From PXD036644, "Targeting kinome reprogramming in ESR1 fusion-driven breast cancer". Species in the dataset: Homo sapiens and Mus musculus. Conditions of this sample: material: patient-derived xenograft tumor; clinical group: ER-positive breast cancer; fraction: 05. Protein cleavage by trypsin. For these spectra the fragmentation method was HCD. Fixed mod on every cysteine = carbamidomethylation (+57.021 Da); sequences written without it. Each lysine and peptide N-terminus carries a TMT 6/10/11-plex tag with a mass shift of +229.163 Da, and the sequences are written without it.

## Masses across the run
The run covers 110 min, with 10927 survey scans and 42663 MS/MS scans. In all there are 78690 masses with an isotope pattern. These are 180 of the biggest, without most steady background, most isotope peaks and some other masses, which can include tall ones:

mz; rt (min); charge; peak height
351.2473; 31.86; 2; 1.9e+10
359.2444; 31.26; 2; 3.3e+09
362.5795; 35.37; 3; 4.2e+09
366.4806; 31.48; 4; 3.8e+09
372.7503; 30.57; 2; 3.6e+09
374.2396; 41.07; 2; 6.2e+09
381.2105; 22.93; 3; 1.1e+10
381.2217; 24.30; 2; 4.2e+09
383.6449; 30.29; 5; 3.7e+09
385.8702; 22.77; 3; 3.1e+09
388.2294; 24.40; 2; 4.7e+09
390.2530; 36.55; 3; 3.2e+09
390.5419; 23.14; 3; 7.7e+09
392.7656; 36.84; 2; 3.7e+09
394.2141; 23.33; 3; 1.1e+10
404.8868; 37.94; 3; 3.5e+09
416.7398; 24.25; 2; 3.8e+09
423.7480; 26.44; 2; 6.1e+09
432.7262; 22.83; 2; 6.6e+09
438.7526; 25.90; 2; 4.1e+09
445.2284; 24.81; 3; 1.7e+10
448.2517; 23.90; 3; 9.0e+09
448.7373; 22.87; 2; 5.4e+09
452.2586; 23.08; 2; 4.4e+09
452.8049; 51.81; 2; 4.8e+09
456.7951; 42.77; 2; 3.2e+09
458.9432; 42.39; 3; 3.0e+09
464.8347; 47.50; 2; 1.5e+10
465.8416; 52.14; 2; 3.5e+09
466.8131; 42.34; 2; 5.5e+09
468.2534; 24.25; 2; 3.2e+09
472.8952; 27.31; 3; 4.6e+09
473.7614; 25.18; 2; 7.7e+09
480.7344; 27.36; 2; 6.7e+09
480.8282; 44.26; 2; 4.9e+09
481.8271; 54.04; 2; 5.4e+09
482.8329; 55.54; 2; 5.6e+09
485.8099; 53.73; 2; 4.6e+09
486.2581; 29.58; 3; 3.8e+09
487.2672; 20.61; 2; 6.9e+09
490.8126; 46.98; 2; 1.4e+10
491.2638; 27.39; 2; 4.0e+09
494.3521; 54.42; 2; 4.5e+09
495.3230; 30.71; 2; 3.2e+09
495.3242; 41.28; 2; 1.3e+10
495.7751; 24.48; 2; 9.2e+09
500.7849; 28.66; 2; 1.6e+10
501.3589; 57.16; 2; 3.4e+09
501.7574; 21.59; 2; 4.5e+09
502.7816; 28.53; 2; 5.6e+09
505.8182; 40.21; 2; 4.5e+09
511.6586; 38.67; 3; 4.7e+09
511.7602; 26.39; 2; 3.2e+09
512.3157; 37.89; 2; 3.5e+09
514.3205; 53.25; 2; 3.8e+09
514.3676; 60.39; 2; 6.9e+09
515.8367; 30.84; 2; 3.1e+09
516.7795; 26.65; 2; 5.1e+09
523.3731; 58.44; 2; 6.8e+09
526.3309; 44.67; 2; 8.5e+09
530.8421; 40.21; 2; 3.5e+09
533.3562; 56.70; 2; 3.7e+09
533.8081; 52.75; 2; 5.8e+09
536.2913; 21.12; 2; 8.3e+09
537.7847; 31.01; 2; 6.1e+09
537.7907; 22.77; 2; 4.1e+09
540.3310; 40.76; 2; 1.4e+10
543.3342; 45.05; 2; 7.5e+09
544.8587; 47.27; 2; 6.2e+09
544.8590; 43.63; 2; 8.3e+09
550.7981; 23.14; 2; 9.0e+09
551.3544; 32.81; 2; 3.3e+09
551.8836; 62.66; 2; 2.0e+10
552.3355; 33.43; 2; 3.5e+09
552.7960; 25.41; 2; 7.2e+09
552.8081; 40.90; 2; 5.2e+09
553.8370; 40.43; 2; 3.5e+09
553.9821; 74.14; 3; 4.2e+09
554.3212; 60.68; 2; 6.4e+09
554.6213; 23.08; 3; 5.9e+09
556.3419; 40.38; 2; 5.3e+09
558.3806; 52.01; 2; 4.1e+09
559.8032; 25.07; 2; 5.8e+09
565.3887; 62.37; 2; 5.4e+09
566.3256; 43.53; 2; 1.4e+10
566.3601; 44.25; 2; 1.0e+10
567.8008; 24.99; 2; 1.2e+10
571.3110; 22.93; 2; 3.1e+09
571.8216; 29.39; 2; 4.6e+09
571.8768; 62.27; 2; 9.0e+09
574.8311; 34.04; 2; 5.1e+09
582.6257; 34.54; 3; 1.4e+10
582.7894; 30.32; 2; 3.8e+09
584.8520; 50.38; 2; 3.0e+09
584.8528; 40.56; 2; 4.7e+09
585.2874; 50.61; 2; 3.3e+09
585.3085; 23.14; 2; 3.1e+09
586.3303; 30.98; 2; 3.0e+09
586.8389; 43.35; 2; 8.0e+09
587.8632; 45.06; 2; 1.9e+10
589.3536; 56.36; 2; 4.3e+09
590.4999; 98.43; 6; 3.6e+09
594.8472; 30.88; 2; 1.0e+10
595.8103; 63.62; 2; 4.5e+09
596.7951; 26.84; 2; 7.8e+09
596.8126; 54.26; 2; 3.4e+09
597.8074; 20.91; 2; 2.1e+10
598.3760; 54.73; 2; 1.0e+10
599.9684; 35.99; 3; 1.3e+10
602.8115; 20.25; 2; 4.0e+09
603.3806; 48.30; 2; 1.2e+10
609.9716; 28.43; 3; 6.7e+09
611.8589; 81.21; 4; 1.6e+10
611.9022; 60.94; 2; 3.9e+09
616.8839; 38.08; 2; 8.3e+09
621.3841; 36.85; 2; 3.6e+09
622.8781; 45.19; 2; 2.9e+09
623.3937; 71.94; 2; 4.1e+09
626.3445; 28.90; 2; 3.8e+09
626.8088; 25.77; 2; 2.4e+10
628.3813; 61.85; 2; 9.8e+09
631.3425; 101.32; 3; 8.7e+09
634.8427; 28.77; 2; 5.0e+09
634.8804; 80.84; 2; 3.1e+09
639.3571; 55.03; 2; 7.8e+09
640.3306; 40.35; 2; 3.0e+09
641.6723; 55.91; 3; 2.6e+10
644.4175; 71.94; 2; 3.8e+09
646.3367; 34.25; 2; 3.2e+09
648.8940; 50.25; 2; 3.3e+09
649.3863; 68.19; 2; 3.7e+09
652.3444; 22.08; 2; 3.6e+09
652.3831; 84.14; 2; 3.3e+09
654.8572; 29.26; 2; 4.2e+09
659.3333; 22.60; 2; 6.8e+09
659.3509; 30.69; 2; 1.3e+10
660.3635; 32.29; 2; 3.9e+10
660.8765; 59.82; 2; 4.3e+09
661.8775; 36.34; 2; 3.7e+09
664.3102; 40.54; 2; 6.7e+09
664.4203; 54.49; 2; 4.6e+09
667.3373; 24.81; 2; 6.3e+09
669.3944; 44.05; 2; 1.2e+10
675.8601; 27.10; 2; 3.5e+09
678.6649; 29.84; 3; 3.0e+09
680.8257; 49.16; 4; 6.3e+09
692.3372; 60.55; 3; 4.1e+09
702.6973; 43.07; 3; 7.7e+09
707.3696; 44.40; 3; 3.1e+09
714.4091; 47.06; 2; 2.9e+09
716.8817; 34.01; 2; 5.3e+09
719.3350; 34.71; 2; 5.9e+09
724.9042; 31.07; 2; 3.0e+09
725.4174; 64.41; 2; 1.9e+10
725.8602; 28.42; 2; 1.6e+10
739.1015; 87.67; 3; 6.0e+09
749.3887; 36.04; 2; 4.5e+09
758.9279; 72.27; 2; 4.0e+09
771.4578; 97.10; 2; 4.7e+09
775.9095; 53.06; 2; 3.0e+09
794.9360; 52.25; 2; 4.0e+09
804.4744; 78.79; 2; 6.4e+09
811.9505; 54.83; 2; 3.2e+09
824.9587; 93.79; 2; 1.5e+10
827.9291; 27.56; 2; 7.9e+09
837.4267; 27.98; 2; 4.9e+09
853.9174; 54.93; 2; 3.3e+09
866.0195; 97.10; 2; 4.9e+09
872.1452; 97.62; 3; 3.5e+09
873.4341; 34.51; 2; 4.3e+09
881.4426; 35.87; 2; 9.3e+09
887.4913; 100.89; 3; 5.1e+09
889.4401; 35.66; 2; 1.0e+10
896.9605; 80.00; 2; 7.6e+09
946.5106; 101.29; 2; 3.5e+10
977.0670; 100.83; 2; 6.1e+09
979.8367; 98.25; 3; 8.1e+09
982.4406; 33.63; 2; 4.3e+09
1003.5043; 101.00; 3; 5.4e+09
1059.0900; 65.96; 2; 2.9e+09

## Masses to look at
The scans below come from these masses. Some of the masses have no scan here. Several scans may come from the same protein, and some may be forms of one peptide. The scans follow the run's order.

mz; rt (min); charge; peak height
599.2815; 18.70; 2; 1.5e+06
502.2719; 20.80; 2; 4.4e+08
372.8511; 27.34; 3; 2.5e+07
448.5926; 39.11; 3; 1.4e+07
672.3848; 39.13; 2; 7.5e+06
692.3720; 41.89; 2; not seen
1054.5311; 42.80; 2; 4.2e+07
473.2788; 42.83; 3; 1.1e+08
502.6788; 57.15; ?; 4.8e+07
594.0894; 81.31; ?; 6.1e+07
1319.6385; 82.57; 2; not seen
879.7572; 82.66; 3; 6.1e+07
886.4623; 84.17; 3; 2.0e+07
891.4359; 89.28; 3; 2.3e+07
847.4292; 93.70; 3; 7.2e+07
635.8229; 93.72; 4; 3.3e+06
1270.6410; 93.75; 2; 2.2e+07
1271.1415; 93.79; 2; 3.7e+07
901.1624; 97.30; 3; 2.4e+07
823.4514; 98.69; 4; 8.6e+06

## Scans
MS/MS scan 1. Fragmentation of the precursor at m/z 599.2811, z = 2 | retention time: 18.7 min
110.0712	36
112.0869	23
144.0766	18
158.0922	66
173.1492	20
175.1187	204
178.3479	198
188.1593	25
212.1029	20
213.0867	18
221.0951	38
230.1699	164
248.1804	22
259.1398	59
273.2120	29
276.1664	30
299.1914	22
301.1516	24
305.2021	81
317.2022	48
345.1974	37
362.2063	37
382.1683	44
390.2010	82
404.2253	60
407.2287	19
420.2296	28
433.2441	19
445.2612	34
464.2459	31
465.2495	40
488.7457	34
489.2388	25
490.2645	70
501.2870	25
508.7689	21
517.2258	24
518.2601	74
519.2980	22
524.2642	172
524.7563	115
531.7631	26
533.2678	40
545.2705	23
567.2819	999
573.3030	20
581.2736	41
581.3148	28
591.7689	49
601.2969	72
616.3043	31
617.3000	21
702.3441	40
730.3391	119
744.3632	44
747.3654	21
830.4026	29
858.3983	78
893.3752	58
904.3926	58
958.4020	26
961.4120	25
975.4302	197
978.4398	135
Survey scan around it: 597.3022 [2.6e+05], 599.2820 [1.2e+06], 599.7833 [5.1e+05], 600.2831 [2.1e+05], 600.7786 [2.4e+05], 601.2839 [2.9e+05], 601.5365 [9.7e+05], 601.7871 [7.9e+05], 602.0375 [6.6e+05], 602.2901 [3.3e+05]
Identified fragments: y1 at 175.12 | y2 at 276.17 | y3 at 404.23 | y4 at 533.27 | b1 at 390.20 | b2 at 518.26 | y1-NH3 at 158.09 | y2-NH3 at 259.14 | y5-CH4SO at 616.30 | y6-CH4SO at 744.36 | b3-CH4SO at 601.30 | b4-CH4SO at 730.34 | b5-CH4SO at 858.40 | b5-H2O at 904.39 | a1 at 362.21 | a2 at 490.26 | precursor-CH4SO 2+ at 567.28 | R-NH3 immonium at 112.09 | tag ion at 230.17
Match: CQM[Oxidation]EQTR
Certainty: 99%

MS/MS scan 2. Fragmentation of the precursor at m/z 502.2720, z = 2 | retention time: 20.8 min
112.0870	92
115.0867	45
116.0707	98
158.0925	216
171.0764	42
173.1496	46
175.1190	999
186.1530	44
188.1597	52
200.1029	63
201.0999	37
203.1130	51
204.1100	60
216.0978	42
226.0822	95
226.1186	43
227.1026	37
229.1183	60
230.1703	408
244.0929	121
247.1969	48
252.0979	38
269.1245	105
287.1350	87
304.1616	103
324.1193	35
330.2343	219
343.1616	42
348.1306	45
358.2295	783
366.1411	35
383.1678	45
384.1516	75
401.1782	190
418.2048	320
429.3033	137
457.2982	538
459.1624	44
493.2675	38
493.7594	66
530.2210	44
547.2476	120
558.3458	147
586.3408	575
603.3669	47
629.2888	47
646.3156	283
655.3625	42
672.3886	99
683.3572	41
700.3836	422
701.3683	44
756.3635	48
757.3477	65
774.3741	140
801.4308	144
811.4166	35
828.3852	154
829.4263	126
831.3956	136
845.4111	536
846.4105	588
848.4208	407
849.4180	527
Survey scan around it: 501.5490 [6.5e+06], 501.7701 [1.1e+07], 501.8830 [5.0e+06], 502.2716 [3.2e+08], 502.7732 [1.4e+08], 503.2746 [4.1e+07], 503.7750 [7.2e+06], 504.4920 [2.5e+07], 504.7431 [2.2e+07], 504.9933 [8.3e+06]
Identified fragments: y1 at 175.12 | y4 at 418.20 | y5 at 547.25 | y6 at 646.32 | b1 at 358.23 | b2 at 457.30 | b3 at 586.34 | b4 at 701.37 | b6 at 829.43 | y1-NH3 at 158.09 | y4-NH3 at 401.18 | y5-NH3 at 530.22 | y6-NH3 at 629.29 | b4-H2O at 683.36 | b6-H2O at 811.42 | a1 at 330.23 | a2 at 429.30 | a3 at 558.35 | a6 at 801.43 | precursor-H2O 2+ at 493.27 | precursor-NH3 2+ at 493.76 | internal-VE at 229.12 | internal-DAG at 244.09 | R-NH3 immonium at 112.09 | tag ion at 230.17
Match: QVEDAGR
Certainty: 90%

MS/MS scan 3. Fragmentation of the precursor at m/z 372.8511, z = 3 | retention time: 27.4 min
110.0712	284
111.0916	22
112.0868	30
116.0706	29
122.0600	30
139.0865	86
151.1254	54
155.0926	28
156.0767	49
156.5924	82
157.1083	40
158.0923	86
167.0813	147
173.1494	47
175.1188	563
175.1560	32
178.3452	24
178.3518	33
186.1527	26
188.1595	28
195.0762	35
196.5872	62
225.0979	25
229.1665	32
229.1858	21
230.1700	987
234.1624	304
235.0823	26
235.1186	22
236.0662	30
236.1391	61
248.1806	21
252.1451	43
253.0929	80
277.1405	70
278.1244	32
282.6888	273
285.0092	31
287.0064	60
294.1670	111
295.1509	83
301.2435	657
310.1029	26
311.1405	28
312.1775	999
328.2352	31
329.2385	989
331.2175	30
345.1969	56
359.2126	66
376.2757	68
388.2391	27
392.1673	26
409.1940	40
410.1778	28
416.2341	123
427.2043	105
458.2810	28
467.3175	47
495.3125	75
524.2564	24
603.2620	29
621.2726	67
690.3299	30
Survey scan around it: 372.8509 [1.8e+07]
Identified fragments: nothing assigned
Match: not identified

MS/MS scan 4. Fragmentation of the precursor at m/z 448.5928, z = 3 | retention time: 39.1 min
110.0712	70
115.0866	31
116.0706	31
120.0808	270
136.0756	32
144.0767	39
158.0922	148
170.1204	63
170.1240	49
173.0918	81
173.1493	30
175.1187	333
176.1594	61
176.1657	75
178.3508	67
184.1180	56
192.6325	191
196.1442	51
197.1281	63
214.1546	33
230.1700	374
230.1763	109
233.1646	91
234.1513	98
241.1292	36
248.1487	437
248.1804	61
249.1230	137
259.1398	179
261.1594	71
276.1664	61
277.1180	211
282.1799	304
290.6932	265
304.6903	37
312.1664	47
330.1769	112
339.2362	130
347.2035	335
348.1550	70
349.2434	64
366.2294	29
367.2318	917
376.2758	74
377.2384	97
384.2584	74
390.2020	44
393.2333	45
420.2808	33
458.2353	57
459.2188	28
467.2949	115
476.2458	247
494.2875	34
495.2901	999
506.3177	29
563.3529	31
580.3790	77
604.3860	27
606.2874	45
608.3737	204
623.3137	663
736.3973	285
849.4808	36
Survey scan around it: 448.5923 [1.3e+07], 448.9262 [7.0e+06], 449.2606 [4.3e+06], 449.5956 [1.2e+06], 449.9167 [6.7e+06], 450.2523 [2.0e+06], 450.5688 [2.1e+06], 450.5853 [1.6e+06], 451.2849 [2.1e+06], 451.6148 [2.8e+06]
Identified fragments: y1 at 175.12 | y2 at 276.17 | y3 at 347.20 | y4 at 476.25 | y5 at 623.31 | y6 at 736.40 | y7 at 849.48 | b1 at 367.23 | b1 2+ at 184.12 | b2 at 495.29 | b2 2+ at 248.15 | b3 at 608.37 | b3 2+ at 304.69 | y1-NH3 at 158.09 | y2-NH3 at 259.14 | y3-NH3 at 330.18 | y4-H2O at 458.24 | y4-NH3 at 459.22 | y5-NH3 at 606.29 | a1 at 339.24 | a2 at 467.29 | a3 at 580.38 | internal-AT at 173.09 | internal-IF-CO at 233.16 | internal-FE-CO at 249.12 | internal-IF at 261.16 | internal-FE at 277.12 | internal-FEA at 348.16 | internal-IFE at 390.20 | H immonium at 110.07 | F immonium at 120.08 | tag ion at 230.17
Match: HQIIFEATR
Certainty: 99%

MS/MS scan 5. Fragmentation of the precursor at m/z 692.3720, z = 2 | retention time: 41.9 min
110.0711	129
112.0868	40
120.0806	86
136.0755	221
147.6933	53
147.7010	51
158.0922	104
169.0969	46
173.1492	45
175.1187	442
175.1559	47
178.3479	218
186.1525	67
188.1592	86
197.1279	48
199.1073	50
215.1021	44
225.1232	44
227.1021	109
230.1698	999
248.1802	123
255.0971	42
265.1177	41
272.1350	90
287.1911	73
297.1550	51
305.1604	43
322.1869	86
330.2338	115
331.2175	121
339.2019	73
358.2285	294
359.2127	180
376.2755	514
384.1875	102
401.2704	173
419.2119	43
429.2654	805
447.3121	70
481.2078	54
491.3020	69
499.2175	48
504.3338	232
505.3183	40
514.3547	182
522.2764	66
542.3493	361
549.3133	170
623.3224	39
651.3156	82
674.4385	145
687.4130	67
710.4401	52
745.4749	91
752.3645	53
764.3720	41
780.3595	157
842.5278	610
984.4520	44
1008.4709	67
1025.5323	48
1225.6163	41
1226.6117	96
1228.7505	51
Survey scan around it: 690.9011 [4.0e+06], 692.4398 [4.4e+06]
Identified fragments: y1 at 376.28 | y2 at 491.30 | y6 at 1025.53 | b1 at 359.21 | b2 at 522.28 | b3 at 651.32 | b4 at 780.36 | b6 at 1008.47 | a1 at 331.22 | a3 at 623.32 | a4 at 752.36 | Y immonium at 136.08 | tag ion at 230.17
Match: EYEEIDK
Certainty: 99%

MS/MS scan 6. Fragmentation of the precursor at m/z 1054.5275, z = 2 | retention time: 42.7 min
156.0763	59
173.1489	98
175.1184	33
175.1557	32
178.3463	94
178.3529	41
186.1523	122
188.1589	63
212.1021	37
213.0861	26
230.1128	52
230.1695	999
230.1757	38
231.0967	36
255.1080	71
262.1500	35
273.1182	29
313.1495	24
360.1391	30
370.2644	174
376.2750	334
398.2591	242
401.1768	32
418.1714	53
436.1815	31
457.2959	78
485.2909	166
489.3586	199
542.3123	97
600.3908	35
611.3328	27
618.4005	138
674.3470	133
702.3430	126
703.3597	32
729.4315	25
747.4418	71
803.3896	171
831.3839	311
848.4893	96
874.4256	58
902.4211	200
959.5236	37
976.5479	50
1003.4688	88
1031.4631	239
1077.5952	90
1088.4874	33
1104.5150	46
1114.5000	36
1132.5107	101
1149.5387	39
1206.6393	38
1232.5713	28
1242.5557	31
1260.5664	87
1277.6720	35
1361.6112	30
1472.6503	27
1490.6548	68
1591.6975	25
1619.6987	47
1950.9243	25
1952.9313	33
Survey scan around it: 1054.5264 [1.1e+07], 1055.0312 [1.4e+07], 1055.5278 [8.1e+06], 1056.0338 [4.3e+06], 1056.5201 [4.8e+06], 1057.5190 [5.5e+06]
Identified fragments: y1 at 376.28 | y2 at 489.36 | y3 at 618.40 | y4 at 747.44 | y5 at 848.49 | y6 at 976.55 | y7 at 1077.60 | y8 at 1206.64 | y9 at 1277.67 | b2 at 398.26 | b3 at 485.29 | b4 at 542.31 | b5 at 702.34 | b6 at 831.38 | b7 at 902.42 | b8 at 1031.46 | b9 at 1132.51 | b10 at 1260.57 | b11 at 1361.61 | b12 at 1490.65 | b13 at 1619.70 | y3-H2O at 600.39 | y4-H2O at 729.43 | y6-NH3 at 959.52 | y12-H2O 2+ at 803.39 | b9-H2O at 1114.50 | b10-H2O at 1242.56 | b12-H2O at 1472.65 | a2 at 370.26 | a3 at 457.30 | a5 at 674.35 | a7 at 874.43 | a8 at 1003.47 | a9 at 1104.52 | a10 at 1232.57 | a13 at 1591.70 | internal-TQ-H2O at 212.10 | internal-ET-H2O at 213.09 | internal-TQ at 230.11 | internal-ET at 231.10 | internal-TEE at 360.14 | tag ion at 230.17
Match: PASGCEAETQTEELK
Certainty: 99%

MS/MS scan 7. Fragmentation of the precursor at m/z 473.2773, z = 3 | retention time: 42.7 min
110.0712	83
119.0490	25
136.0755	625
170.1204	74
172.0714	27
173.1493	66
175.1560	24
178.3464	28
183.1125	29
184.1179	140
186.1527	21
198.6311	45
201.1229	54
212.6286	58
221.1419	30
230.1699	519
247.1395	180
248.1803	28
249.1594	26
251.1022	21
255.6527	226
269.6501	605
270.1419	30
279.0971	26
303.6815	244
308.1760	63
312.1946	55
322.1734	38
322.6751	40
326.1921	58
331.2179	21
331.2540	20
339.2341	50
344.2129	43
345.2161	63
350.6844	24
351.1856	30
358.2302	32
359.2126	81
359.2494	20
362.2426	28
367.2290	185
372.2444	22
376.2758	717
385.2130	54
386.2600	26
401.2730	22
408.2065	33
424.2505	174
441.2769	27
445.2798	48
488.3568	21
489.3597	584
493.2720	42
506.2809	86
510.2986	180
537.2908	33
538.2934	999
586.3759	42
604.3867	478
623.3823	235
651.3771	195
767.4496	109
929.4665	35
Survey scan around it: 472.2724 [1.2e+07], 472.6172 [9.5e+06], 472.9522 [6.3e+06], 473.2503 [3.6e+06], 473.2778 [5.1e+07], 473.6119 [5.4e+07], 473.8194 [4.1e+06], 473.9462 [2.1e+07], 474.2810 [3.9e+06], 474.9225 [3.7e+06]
Identified fragments: y1 at 376.28 | y2 at 489.36 | y3 at 604.39 | y4 at 767.45 | b1 at 367.23 | b1 2+ at 184.12 | b2 at 424.25 | b2 2+ at 212.63 | b3 at 538.29 | b3 2+ at 269.65 | b4 at 651.38 | b4 2+ at 326.19 | b6 at 929.47 | y1-NH3 at 359.25 | y3-H2O at 586.38 | a1 at 339.23 | a3 at 510.30 | a4 at 623.38 | internal-GN at 172.07 | internal-YD-CO at 251.10 | internal-YD at 279.10 | H immonium at 110.07 | Y immonium at 136.08 | tag ion at 230.17
Match: HGNLYDLK
Certainty: 99%

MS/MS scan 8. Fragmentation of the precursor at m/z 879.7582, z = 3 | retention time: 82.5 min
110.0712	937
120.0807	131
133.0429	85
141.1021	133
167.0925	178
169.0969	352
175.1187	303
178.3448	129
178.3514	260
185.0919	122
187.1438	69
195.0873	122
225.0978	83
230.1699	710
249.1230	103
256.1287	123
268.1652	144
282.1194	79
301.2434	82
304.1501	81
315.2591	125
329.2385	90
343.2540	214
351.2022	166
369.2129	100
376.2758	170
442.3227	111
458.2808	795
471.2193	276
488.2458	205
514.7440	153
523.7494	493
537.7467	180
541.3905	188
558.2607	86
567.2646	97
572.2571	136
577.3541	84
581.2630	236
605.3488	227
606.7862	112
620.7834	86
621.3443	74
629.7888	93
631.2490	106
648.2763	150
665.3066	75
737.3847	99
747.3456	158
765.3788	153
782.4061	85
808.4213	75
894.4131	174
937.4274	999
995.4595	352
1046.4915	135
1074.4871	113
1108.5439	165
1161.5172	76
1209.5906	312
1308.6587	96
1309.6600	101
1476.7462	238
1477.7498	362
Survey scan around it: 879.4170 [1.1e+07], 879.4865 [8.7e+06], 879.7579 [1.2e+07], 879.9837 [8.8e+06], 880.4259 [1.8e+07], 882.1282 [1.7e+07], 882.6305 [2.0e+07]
Identified fragments: y1 at 175.12 | y4 at 488.25 | y5 at 648.28 | y6 at 747.35 | y7 at 894.41 | y8 at 995.46 | y9 at 1108.54 | y10 at 1209.59 | y11 at 1308.66 | y13 at 1476.75 | b1 at 343.25 | b2 at 458.28 | b3 at 605.35 | b4 at 765.38 | b6 at 937.43 | b7 at 1074.49 | b7 2+ at 537.75 | b8 at 1161.52 | b8 2+ at 581.26 | b9 2+ at 629.79 | b10 2+ at 665.31 | y4-NH3 at 471.22 | y5-NH3 at 631.25 | b8-H2O 2+ at 572.26 | b9-H2O 2+ at 620.78 | a1 at 315.26 | a3 at 577.35 | a4 at 737.38 | a7 at 1046.49 | internal-PA-CO at 141.10 | internal-GH-CO at 167.09 | internal-PA at 169.10 | internal-SP at 185.09 | internal-GH at 195.09 | internal-HS at 225.10 | internal-TF at 249.12 | internal-SPA at 256.13 | internal-PAV at 268.17 | internal-GHS at 282.12 | internal-PAVT at 369.21 | H immonium at 110.07 | F immonium at 120.08 | C(cam) immonium at 133.04 | tag ion at 230.17 | y11 iso1 at 1309.66 | y13 iso1 at 1477.75
Match: LDFCDGHSPAVTITFVCPSER
Certainty: 99%

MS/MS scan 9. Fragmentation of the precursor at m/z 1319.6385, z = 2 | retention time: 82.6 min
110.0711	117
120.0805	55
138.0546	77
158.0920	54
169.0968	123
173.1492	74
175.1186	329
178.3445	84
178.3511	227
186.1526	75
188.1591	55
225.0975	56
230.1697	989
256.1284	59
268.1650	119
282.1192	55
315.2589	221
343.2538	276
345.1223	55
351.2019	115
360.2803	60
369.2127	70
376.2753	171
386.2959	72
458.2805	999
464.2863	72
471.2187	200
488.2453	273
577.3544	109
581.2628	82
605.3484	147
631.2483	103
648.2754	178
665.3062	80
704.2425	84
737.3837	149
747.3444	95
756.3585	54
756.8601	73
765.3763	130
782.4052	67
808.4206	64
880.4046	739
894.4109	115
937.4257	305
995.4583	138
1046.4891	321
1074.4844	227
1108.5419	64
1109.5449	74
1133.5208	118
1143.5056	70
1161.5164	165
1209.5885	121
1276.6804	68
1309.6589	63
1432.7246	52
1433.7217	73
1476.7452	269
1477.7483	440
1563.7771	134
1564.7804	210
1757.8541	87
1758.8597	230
Identified fragments: y1 at 175.12 | y4 at 488.25 | y5 at 648.28 | y6 at 747.34 | y7 at 894.41 | y8 at 995.46 | y9 at 1108.54 | y10 at 1209.59 | y13 at 1476.75 | y14 at 1563.78 | y16 at 1757.85 | b1 at 343.25 | b2 at 458.28 | b3 at 605.35 | b4 at 765.38 | b5 at 880.40 | b6 at 937.43 | b7 at 1074.48 | b8 at 1161.52 | b10 2+ at 665.31 | y1-NH3 at 158.09 | y4-NH3 at 471.22 | y5-NH3 at 631.25 | b8-H2O at 1143.51 | b12-H2O 2+ at 756.36 | a1 at 315.26 | a3 at 577.35 | a4 at 737.38 | a7 at 1046.49 | a8 at 1133.52 | internal-PA at 169.10 | internal-HS at 225.10 | internal-SPA at 256.13 | internal-PAV at 268.17 | internal-GHS at 282.12 | internal-CPS at 345.12 | internal-PAVT at 369.21 | H immonium at 110.07 | F immonium at 120.08 | tag ion at 230.17 | b12-H2O 2+ iso1 at 756.86 | y9 iso1 at 1109.54 | y13 iso1 at 1477.75 | y14 iso1 at 1564.78 | y16 iso1 at 1758.86
Match: LDFCDGHSPAVTITFVCPSER with an M+1 precursor
Certainty: 99%

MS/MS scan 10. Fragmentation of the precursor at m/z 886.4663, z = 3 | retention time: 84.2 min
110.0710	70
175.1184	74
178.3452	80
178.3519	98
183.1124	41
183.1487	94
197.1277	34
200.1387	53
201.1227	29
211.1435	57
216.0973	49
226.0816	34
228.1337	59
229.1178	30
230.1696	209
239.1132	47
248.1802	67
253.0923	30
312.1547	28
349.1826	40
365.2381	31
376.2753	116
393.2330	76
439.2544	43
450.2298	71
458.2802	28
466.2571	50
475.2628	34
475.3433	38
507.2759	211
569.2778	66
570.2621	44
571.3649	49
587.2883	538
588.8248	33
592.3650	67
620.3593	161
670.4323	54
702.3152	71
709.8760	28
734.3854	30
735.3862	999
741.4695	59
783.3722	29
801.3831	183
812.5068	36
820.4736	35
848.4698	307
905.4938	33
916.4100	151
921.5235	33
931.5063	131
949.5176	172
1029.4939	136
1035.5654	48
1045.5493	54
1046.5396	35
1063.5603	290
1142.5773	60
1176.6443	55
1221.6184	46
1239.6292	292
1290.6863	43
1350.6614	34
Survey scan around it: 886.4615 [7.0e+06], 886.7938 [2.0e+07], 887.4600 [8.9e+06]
Identified fragments: y1 at 175.12 | y3 at 349.18 | y4 at 450.23 | y5 at 587.29 | y6 at 702.32 | y7 at 801.38 | y8 at 916.41 | y9 at 1029.49 | y10 at 1142.58 | y11 at 1239.63 | b1 at 393.23 | b2 at 507.28 | b3 at 620.36 | b4 at 735.39 | b5 at 848.47 | b6 at 949.52 | b7 at 1063.56 | b8 at 1176.64 | b9 at 1290.69 | y5-H2O at 569.28 | y5-NH3 at 570.26 | y7-H2O at 783.37 | y11-H2O at 1221.62 | y12-NH3 at 1350.66 | b6-H2O at 931.51 | b7-H2O at 1045.55 | b7-NH3 at 1046.54 | a1 at 365.24 | a3 at 592.37 | a5 at 820.47 | a6 at 921.52 | a7 at 1035.57 | internal-PL-CO at 183.15 | internal-NL-CO at 200.14 | internal-LD-CO at 201.12 | internal-PL at 211.14 | internal-TN at 216.10 | internal-NL at 228.13 | internal-LD at 229.12 | internal-HT at 239.11 | internal-DH at 253.09 | internal-PLLD at 439.25 | H immonium at 110.07 | tag ion at 230.17
Match: YNLDLTNLNQPLLDVDHTSSR
Certainty: 90%

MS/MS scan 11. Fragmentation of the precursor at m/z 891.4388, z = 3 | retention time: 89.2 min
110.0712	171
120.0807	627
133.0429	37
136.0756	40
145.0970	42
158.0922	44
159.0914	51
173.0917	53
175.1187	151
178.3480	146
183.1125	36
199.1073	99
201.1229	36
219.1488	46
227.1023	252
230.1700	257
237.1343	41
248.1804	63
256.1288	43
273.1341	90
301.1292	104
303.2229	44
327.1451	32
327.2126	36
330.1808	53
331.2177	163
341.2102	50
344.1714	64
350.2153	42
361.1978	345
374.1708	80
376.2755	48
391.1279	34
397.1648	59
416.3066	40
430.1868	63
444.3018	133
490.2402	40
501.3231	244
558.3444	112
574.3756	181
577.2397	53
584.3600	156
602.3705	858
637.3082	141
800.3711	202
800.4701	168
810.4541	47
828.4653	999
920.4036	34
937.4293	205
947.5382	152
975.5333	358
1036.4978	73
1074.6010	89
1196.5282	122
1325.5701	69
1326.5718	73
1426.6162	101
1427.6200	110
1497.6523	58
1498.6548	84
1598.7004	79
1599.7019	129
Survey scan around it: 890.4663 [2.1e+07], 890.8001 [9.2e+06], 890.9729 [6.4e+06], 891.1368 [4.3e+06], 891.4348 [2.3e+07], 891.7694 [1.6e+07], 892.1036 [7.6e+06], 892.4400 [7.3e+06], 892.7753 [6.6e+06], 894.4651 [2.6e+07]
Identified fragments: y1 at 175.12 | y2 at 361.20 | y3 at 490.24 | y4 at 637.31 | y5 at 800.37 | y6 at 937.43 | y7 at 1036.50 | y8 at 1196.53 | y9 at 1325.57 | y10 at 1426.62 | y11 at 1497.65 | y12 at 1598.70 | b1 at 331.22 | b2 at 444.30 | b3 at 501.32 | b4 at 602.37 | b6 at 828.47 | b7 at 975.53 | b8 at 1074.60 | y1-NH3 at 158.09 | y2-NH3 at 344.17 | y6-NH3 at 920.40 | b4-H2O at 584.36 | b6-H2O at 810.45 | a1 at 303.22 | a2 at 416.31 | a4 at 574.38 | a6 at 800.47 | a7 at 947.54 | internal-TA-CO at 145.10 | internal-TA at 173.09 | internal-VT-H2O at 183.11 | internal-TP at 199.11 | internal-VT at 201.12 | internal-PE at 227.10 | internal-VH at 237.13 | internal-GTP at 256.13 | internal-HY-CO at 273.13 | internal-HY at 301.13 | internal-PEF at 374.17 | internal-TEC at 391.13 | internal-CVH at 397.16 | internal-HYFE at 577.24 | H immonium at 110.07 | F immonium at 120.08 | C(cam) immonium at 133.04 | Y immonium at 136.08 | W immonium at 159.09 | tag ion at 230.17 | y9 iso1 at 1326.57 | y10 iso1 at 1427.62 | y11 iso1 at 1498.65 | y12 iso1 at 1599.70
Match: TLGTPEFVTATECVHYFEWR
Certainty: 99%

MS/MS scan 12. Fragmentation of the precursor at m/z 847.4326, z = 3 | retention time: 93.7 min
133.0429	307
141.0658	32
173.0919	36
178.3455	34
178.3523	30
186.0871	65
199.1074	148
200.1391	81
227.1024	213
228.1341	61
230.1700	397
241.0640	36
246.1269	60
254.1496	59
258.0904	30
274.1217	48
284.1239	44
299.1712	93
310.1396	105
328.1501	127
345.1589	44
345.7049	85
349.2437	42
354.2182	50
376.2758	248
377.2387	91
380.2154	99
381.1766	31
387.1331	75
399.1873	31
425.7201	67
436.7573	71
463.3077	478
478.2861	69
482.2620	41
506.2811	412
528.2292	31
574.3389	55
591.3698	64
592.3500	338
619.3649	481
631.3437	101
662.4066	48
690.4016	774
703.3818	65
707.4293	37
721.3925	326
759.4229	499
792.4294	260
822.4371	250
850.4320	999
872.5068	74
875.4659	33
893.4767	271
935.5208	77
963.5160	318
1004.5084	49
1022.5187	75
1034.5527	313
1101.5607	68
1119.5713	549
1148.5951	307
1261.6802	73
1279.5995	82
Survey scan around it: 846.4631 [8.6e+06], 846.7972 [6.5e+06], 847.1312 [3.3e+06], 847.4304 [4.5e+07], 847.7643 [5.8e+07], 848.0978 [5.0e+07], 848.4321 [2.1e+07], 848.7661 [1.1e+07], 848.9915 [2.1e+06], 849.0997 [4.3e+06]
Identified fragments: y1 at 376.28 | y2 at 463.31 | y3 at 592.35 | y4 at 721.39 | y5 at 792.43 | y6 at 893.48 | y7 at 1022.52 | y8 at 1119.57 | y9 at 1279.60 | b1 at 377.24 | b2 at 506.28 | b3 at 619.36 | b4 at 690.40 | b5 at 850.43 | b6 at 963.52 | b7 at 1034.55 | b8 at 1148.60 | b9 at 1261.68 | y3-H2O at 574.34 | y4-H2O at 703.38 | y6-H2O at 875.47 | y7-H2O at 1004.51 | y8-H2O at 1101.56 | a1 at 349.24 | a2 at 478.29 | a3 at 591.37 | a4 at 662.41 | a5 at 822.44 | a6 at 935.52 | internal-TA at 173.09 | internal-AN at 186.09 | internal-PE-CO at 199.11 | internal-NL-CO at 200.14 | internal-PE at 227.10 | internal-NL at 228.13 | internal-CL-CO at 246.13 | internal-CP at 258.09 | internal-CL at 274.12 | internal-LAN at 299.17 | internal-PET-H2O at 310.14 | internal-PET at 328.15 | internal-LAC at 345.16 | internal-CPE at 387.13 | internal-PETA at 399.19 | internal-PETAE at 528.23 | C(cam) immonium at 133.04 | tag ion at 230.17
Match: FELACLANLCPETAEESK
Certainty: 99%

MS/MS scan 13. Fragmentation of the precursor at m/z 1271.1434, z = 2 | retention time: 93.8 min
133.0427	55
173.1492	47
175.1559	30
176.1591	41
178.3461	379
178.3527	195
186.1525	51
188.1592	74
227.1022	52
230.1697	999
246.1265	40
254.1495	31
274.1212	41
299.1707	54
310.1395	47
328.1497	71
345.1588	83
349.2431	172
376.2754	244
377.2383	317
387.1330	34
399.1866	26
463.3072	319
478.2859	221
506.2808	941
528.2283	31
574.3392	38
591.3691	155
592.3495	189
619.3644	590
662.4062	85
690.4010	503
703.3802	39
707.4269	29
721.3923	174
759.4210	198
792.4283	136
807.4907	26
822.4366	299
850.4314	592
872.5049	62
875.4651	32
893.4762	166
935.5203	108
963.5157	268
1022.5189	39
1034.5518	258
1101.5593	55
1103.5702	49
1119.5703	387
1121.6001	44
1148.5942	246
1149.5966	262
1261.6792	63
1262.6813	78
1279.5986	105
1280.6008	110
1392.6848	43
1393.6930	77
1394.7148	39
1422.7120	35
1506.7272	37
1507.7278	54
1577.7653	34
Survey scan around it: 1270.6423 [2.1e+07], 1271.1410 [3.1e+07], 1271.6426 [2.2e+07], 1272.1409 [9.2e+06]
Identified fragments: y1 at 376.28 | y2 at 463.31 | y3 at 592.35 | y4 at 721.39 | y5 at 792.43 | y6 at 893.48 | y7 at 1022.52 | y8 at 1119.57 | y9 at 1279.60 | y10 at 1392.68 | y11 at 1506.73 | y12 at 1577.77 | b1 at 377.24 | b2 at 506.28 | b3 at 619.36 | b4 at 690.40 | b5 at 850.43 | b6 at 963.52 | b7 at 1034.55 | b8 at 1148.59 | b9 at 1261.68 | y3-H2O at 574.34 | y4-H2O at 703.38 | y6-H2O at 875.47 | y8-H2O at 1101.56 | a1 at 349.24 | a2 at 478.29 | a3 at 591.37 | a4 at 662.41 | a5 at 822.44 | a6 at 935.52 | internal-PE at 227.10 | internal-CL-CO at 246.13 | internal-CL at 274.12 | internal-LAN at 299.17 | internal-PET-H2O at 310.14 | internal-PET at 328.15 | internal-LAC at 345.16 | internal-CPE at 387.13 | internal-PETA at 399.19 | internal-PETAE at 528.23 | C(cam) immonium at 133.04 | tag ion at 230.17 | b8 iso1 at 1149.60 | b9 iso1 at 1262.68 | y9 iso1 at 1280.60 | y10 iso1 at 1393.69 | y11 iso1 at 1507.73
Match: FELACLANLCPETAEESK with an M+1 precursor
Certainty: 99%

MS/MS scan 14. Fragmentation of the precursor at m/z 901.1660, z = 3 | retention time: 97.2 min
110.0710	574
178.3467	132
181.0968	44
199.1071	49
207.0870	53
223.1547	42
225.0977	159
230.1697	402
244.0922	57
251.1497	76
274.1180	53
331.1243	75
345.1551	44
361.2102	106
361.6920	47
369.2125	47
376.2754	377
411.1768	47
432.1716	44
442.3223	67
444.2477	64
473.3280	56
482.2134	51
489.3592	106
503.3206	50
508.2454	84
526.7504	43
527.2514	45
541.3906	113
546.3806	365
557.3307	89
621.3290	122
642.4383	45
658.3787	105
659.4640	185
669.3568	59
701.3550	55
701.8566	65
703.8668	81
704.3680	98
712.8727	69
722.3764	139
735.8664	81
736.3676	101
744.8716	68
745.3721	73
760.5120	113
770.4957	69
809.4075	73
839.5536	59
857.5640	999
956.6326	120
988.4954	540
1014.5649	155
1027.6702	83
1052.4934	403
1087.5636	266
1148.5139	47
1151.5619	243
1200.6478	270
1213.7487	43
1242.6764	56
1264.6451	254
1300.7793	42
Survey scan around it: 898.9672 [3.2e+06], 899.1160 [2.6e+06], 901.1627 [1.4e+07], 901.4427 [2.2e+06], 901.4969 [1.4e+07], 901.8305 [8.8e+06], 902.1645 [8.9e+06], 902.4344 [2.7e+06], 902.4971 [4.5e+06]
Identified fragments: y1 at 376.28 | y2 at 489.36 | y3 at 546.38 | y4 at 659.46 | y5 at 760.51 | y6 at 857.56 | y7 at 956.63 | y8 at 1027.67 | y9 at 1213.75 | y10 at 1300.78 | b1 at 361.21 | b2 at 508.25 | b3 at 621.33 | b4 at 722.38 | b5 at 809.41 | b7 at 1052.49 | b8 at 1151.56 | b9 at 1264.65 | b10 2+ at 701.36 | b11 2+ at 744.87 | y4-NH3 at 642.44 | y6-H2O at 839.55 | b2-CH4SO at 444.25 | b3-CH4SO at 557.33 | b4-CH4SO at 658.38 | b4-H2O at 704.37 | b7-CH4SO at 988.50 | b8-CH4SO at 1087.56 | b9-CH4SO at 1200.65 | b11-H2O 2+ at 735.87 | internal-PT-H2O at 181.10 | internal-PT at 199.11 | internal-HS-H2O at 207.09 | internal-LH-CO at 223.15 | internal-HS at 225.10 | internal-QD at 244.09 | internal-LH at 251.15 | internal-SW at 274.12 | internal-SQD at 331.12 | internal-SWA at 345.16 | internal-AVPT at 369.21 | internal-HSW at 411.18 | internal-TSQD at 432.17 | internal-HSWA at 482.21 | H immonium at 110.07 | tag ion at 230.17 | b10 2+ iso1 at 701.86 | b11-H2O 2+ iso1 at 736.37 | b11 2+ iso1 at 745.37
Match: MM[Oxidation]ITSQDVLHSWAVPTLGLK
Certainty: 90%
Lower-ranked matches: M[Oxidation]MITSQDVLHSWAVPTLGLK (confidence 10%)
Positional isomers that this scan does not fully resolve.
Likely interfering peptide: LVVTQEDVELAYQEAM[Oxidation]M[Oxidation]NMAR, charge 3, m/z 901.43; its peaks: b2 at 442.32 | b3 at 541.39 | b5 at 770.50 | b7 at 1014.56 | b9 at 1242.68

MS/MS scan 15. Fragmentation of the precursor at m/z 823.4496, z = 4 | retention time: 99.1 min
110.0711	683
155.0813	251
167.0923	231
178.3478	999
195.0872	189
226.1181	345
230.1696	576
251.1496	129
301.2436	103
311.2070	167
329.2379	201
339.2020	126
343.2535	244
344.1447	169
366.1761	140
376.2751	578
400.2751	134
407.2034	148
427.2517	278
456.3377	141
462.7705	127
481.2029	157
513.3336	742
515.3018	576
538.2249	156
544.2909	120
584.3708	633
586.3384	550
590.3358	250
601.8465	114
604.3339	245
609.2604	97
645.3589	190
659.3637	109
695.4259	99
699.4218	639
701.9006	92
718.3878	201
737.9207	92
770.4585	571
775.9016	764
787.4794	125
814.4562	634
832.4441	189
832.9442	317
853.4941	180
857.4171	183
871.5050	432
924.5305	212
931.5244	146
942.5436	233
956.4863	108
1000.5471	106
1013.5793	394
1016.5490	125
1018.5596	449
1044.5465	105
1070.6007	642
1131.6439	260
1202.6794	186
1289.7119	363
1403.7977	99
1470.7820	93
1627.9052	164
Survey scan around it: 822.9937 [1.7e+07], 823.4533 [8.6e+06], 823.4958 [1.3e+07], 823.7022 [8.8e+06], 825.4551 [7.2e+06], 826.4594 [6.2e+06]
Identified fragments: nothing assigned
Match: none found

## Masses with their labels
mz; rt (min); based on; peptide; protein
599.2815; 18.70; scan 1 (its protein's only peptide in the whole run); CQM[Oxidation]EQTR; Fcgr2 (or a close relative) (rests on one peptide)
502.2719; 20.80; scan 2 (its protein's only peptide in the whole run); QVEDAGR; FIBIN (rests on one peptide)
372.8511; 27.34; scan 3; unknown; -
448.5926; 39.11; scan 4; HQIIFEATR; Mamdc2
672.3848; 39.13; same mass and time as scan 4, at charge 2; HQIIFEATR; Mamdc2
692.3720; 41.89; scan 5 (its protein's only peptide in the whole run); EYEEIDK; ATP11B (rests on one peptide)
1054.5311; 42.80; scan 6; PASGCEAETQTEELK; IGF2R
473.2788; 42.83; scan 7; HGNLYDLK; IGF2R
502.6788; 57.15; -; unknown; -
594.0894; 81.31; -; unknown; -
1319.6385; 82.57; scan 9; LDFCDGHSPAVTITFVCPSER with an M+1 precursor; IGF2R
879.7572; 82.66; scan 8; LDFCDGHSPAVTITFVCPSER; IGF2R
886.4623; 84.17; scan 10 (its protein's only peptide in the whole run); YNLDLTNLNQPLLDVDHTSSR; DICER1 (rests on one peptide)
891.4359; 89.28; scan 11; TLGTPEFVTATECVHYFEWR; IGF2R
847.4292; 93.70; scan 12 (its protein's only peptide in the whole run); FELACLANLCPETAEESK; POLR2D (rests on one peptide)
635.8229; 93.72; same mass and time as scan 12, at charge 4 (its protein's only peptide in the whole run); FELACLANLCPETAEESK; POLR2D (rests on one peptide)
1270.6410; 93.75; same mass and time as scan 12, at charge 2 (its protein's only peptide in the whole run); FELACLANLCPETAEESK; POLR2D (rests on one peptide)
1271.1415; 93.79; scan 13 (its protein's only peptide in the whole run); FELACLANLCPETAEESK with an M+1 precursor; POLR2D (rests on one peptide)
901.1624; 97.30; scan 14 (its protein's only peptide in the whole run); MM[Oxidation]ITSQDVLHSWAVPTLGLK (site uncertain); MT-CO2 (rests on one peptide)
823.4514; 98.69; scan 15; unknown; -

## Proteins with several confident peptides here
- Scans 6, 7, 8, 9 and 11: 4 peptides of Cation-independent mannose-6-phosphate receptor (IGF2R, P11717). These scans cover residues 137-156, 272-292, 983-997 and 1234-1241 of its 2491 residues.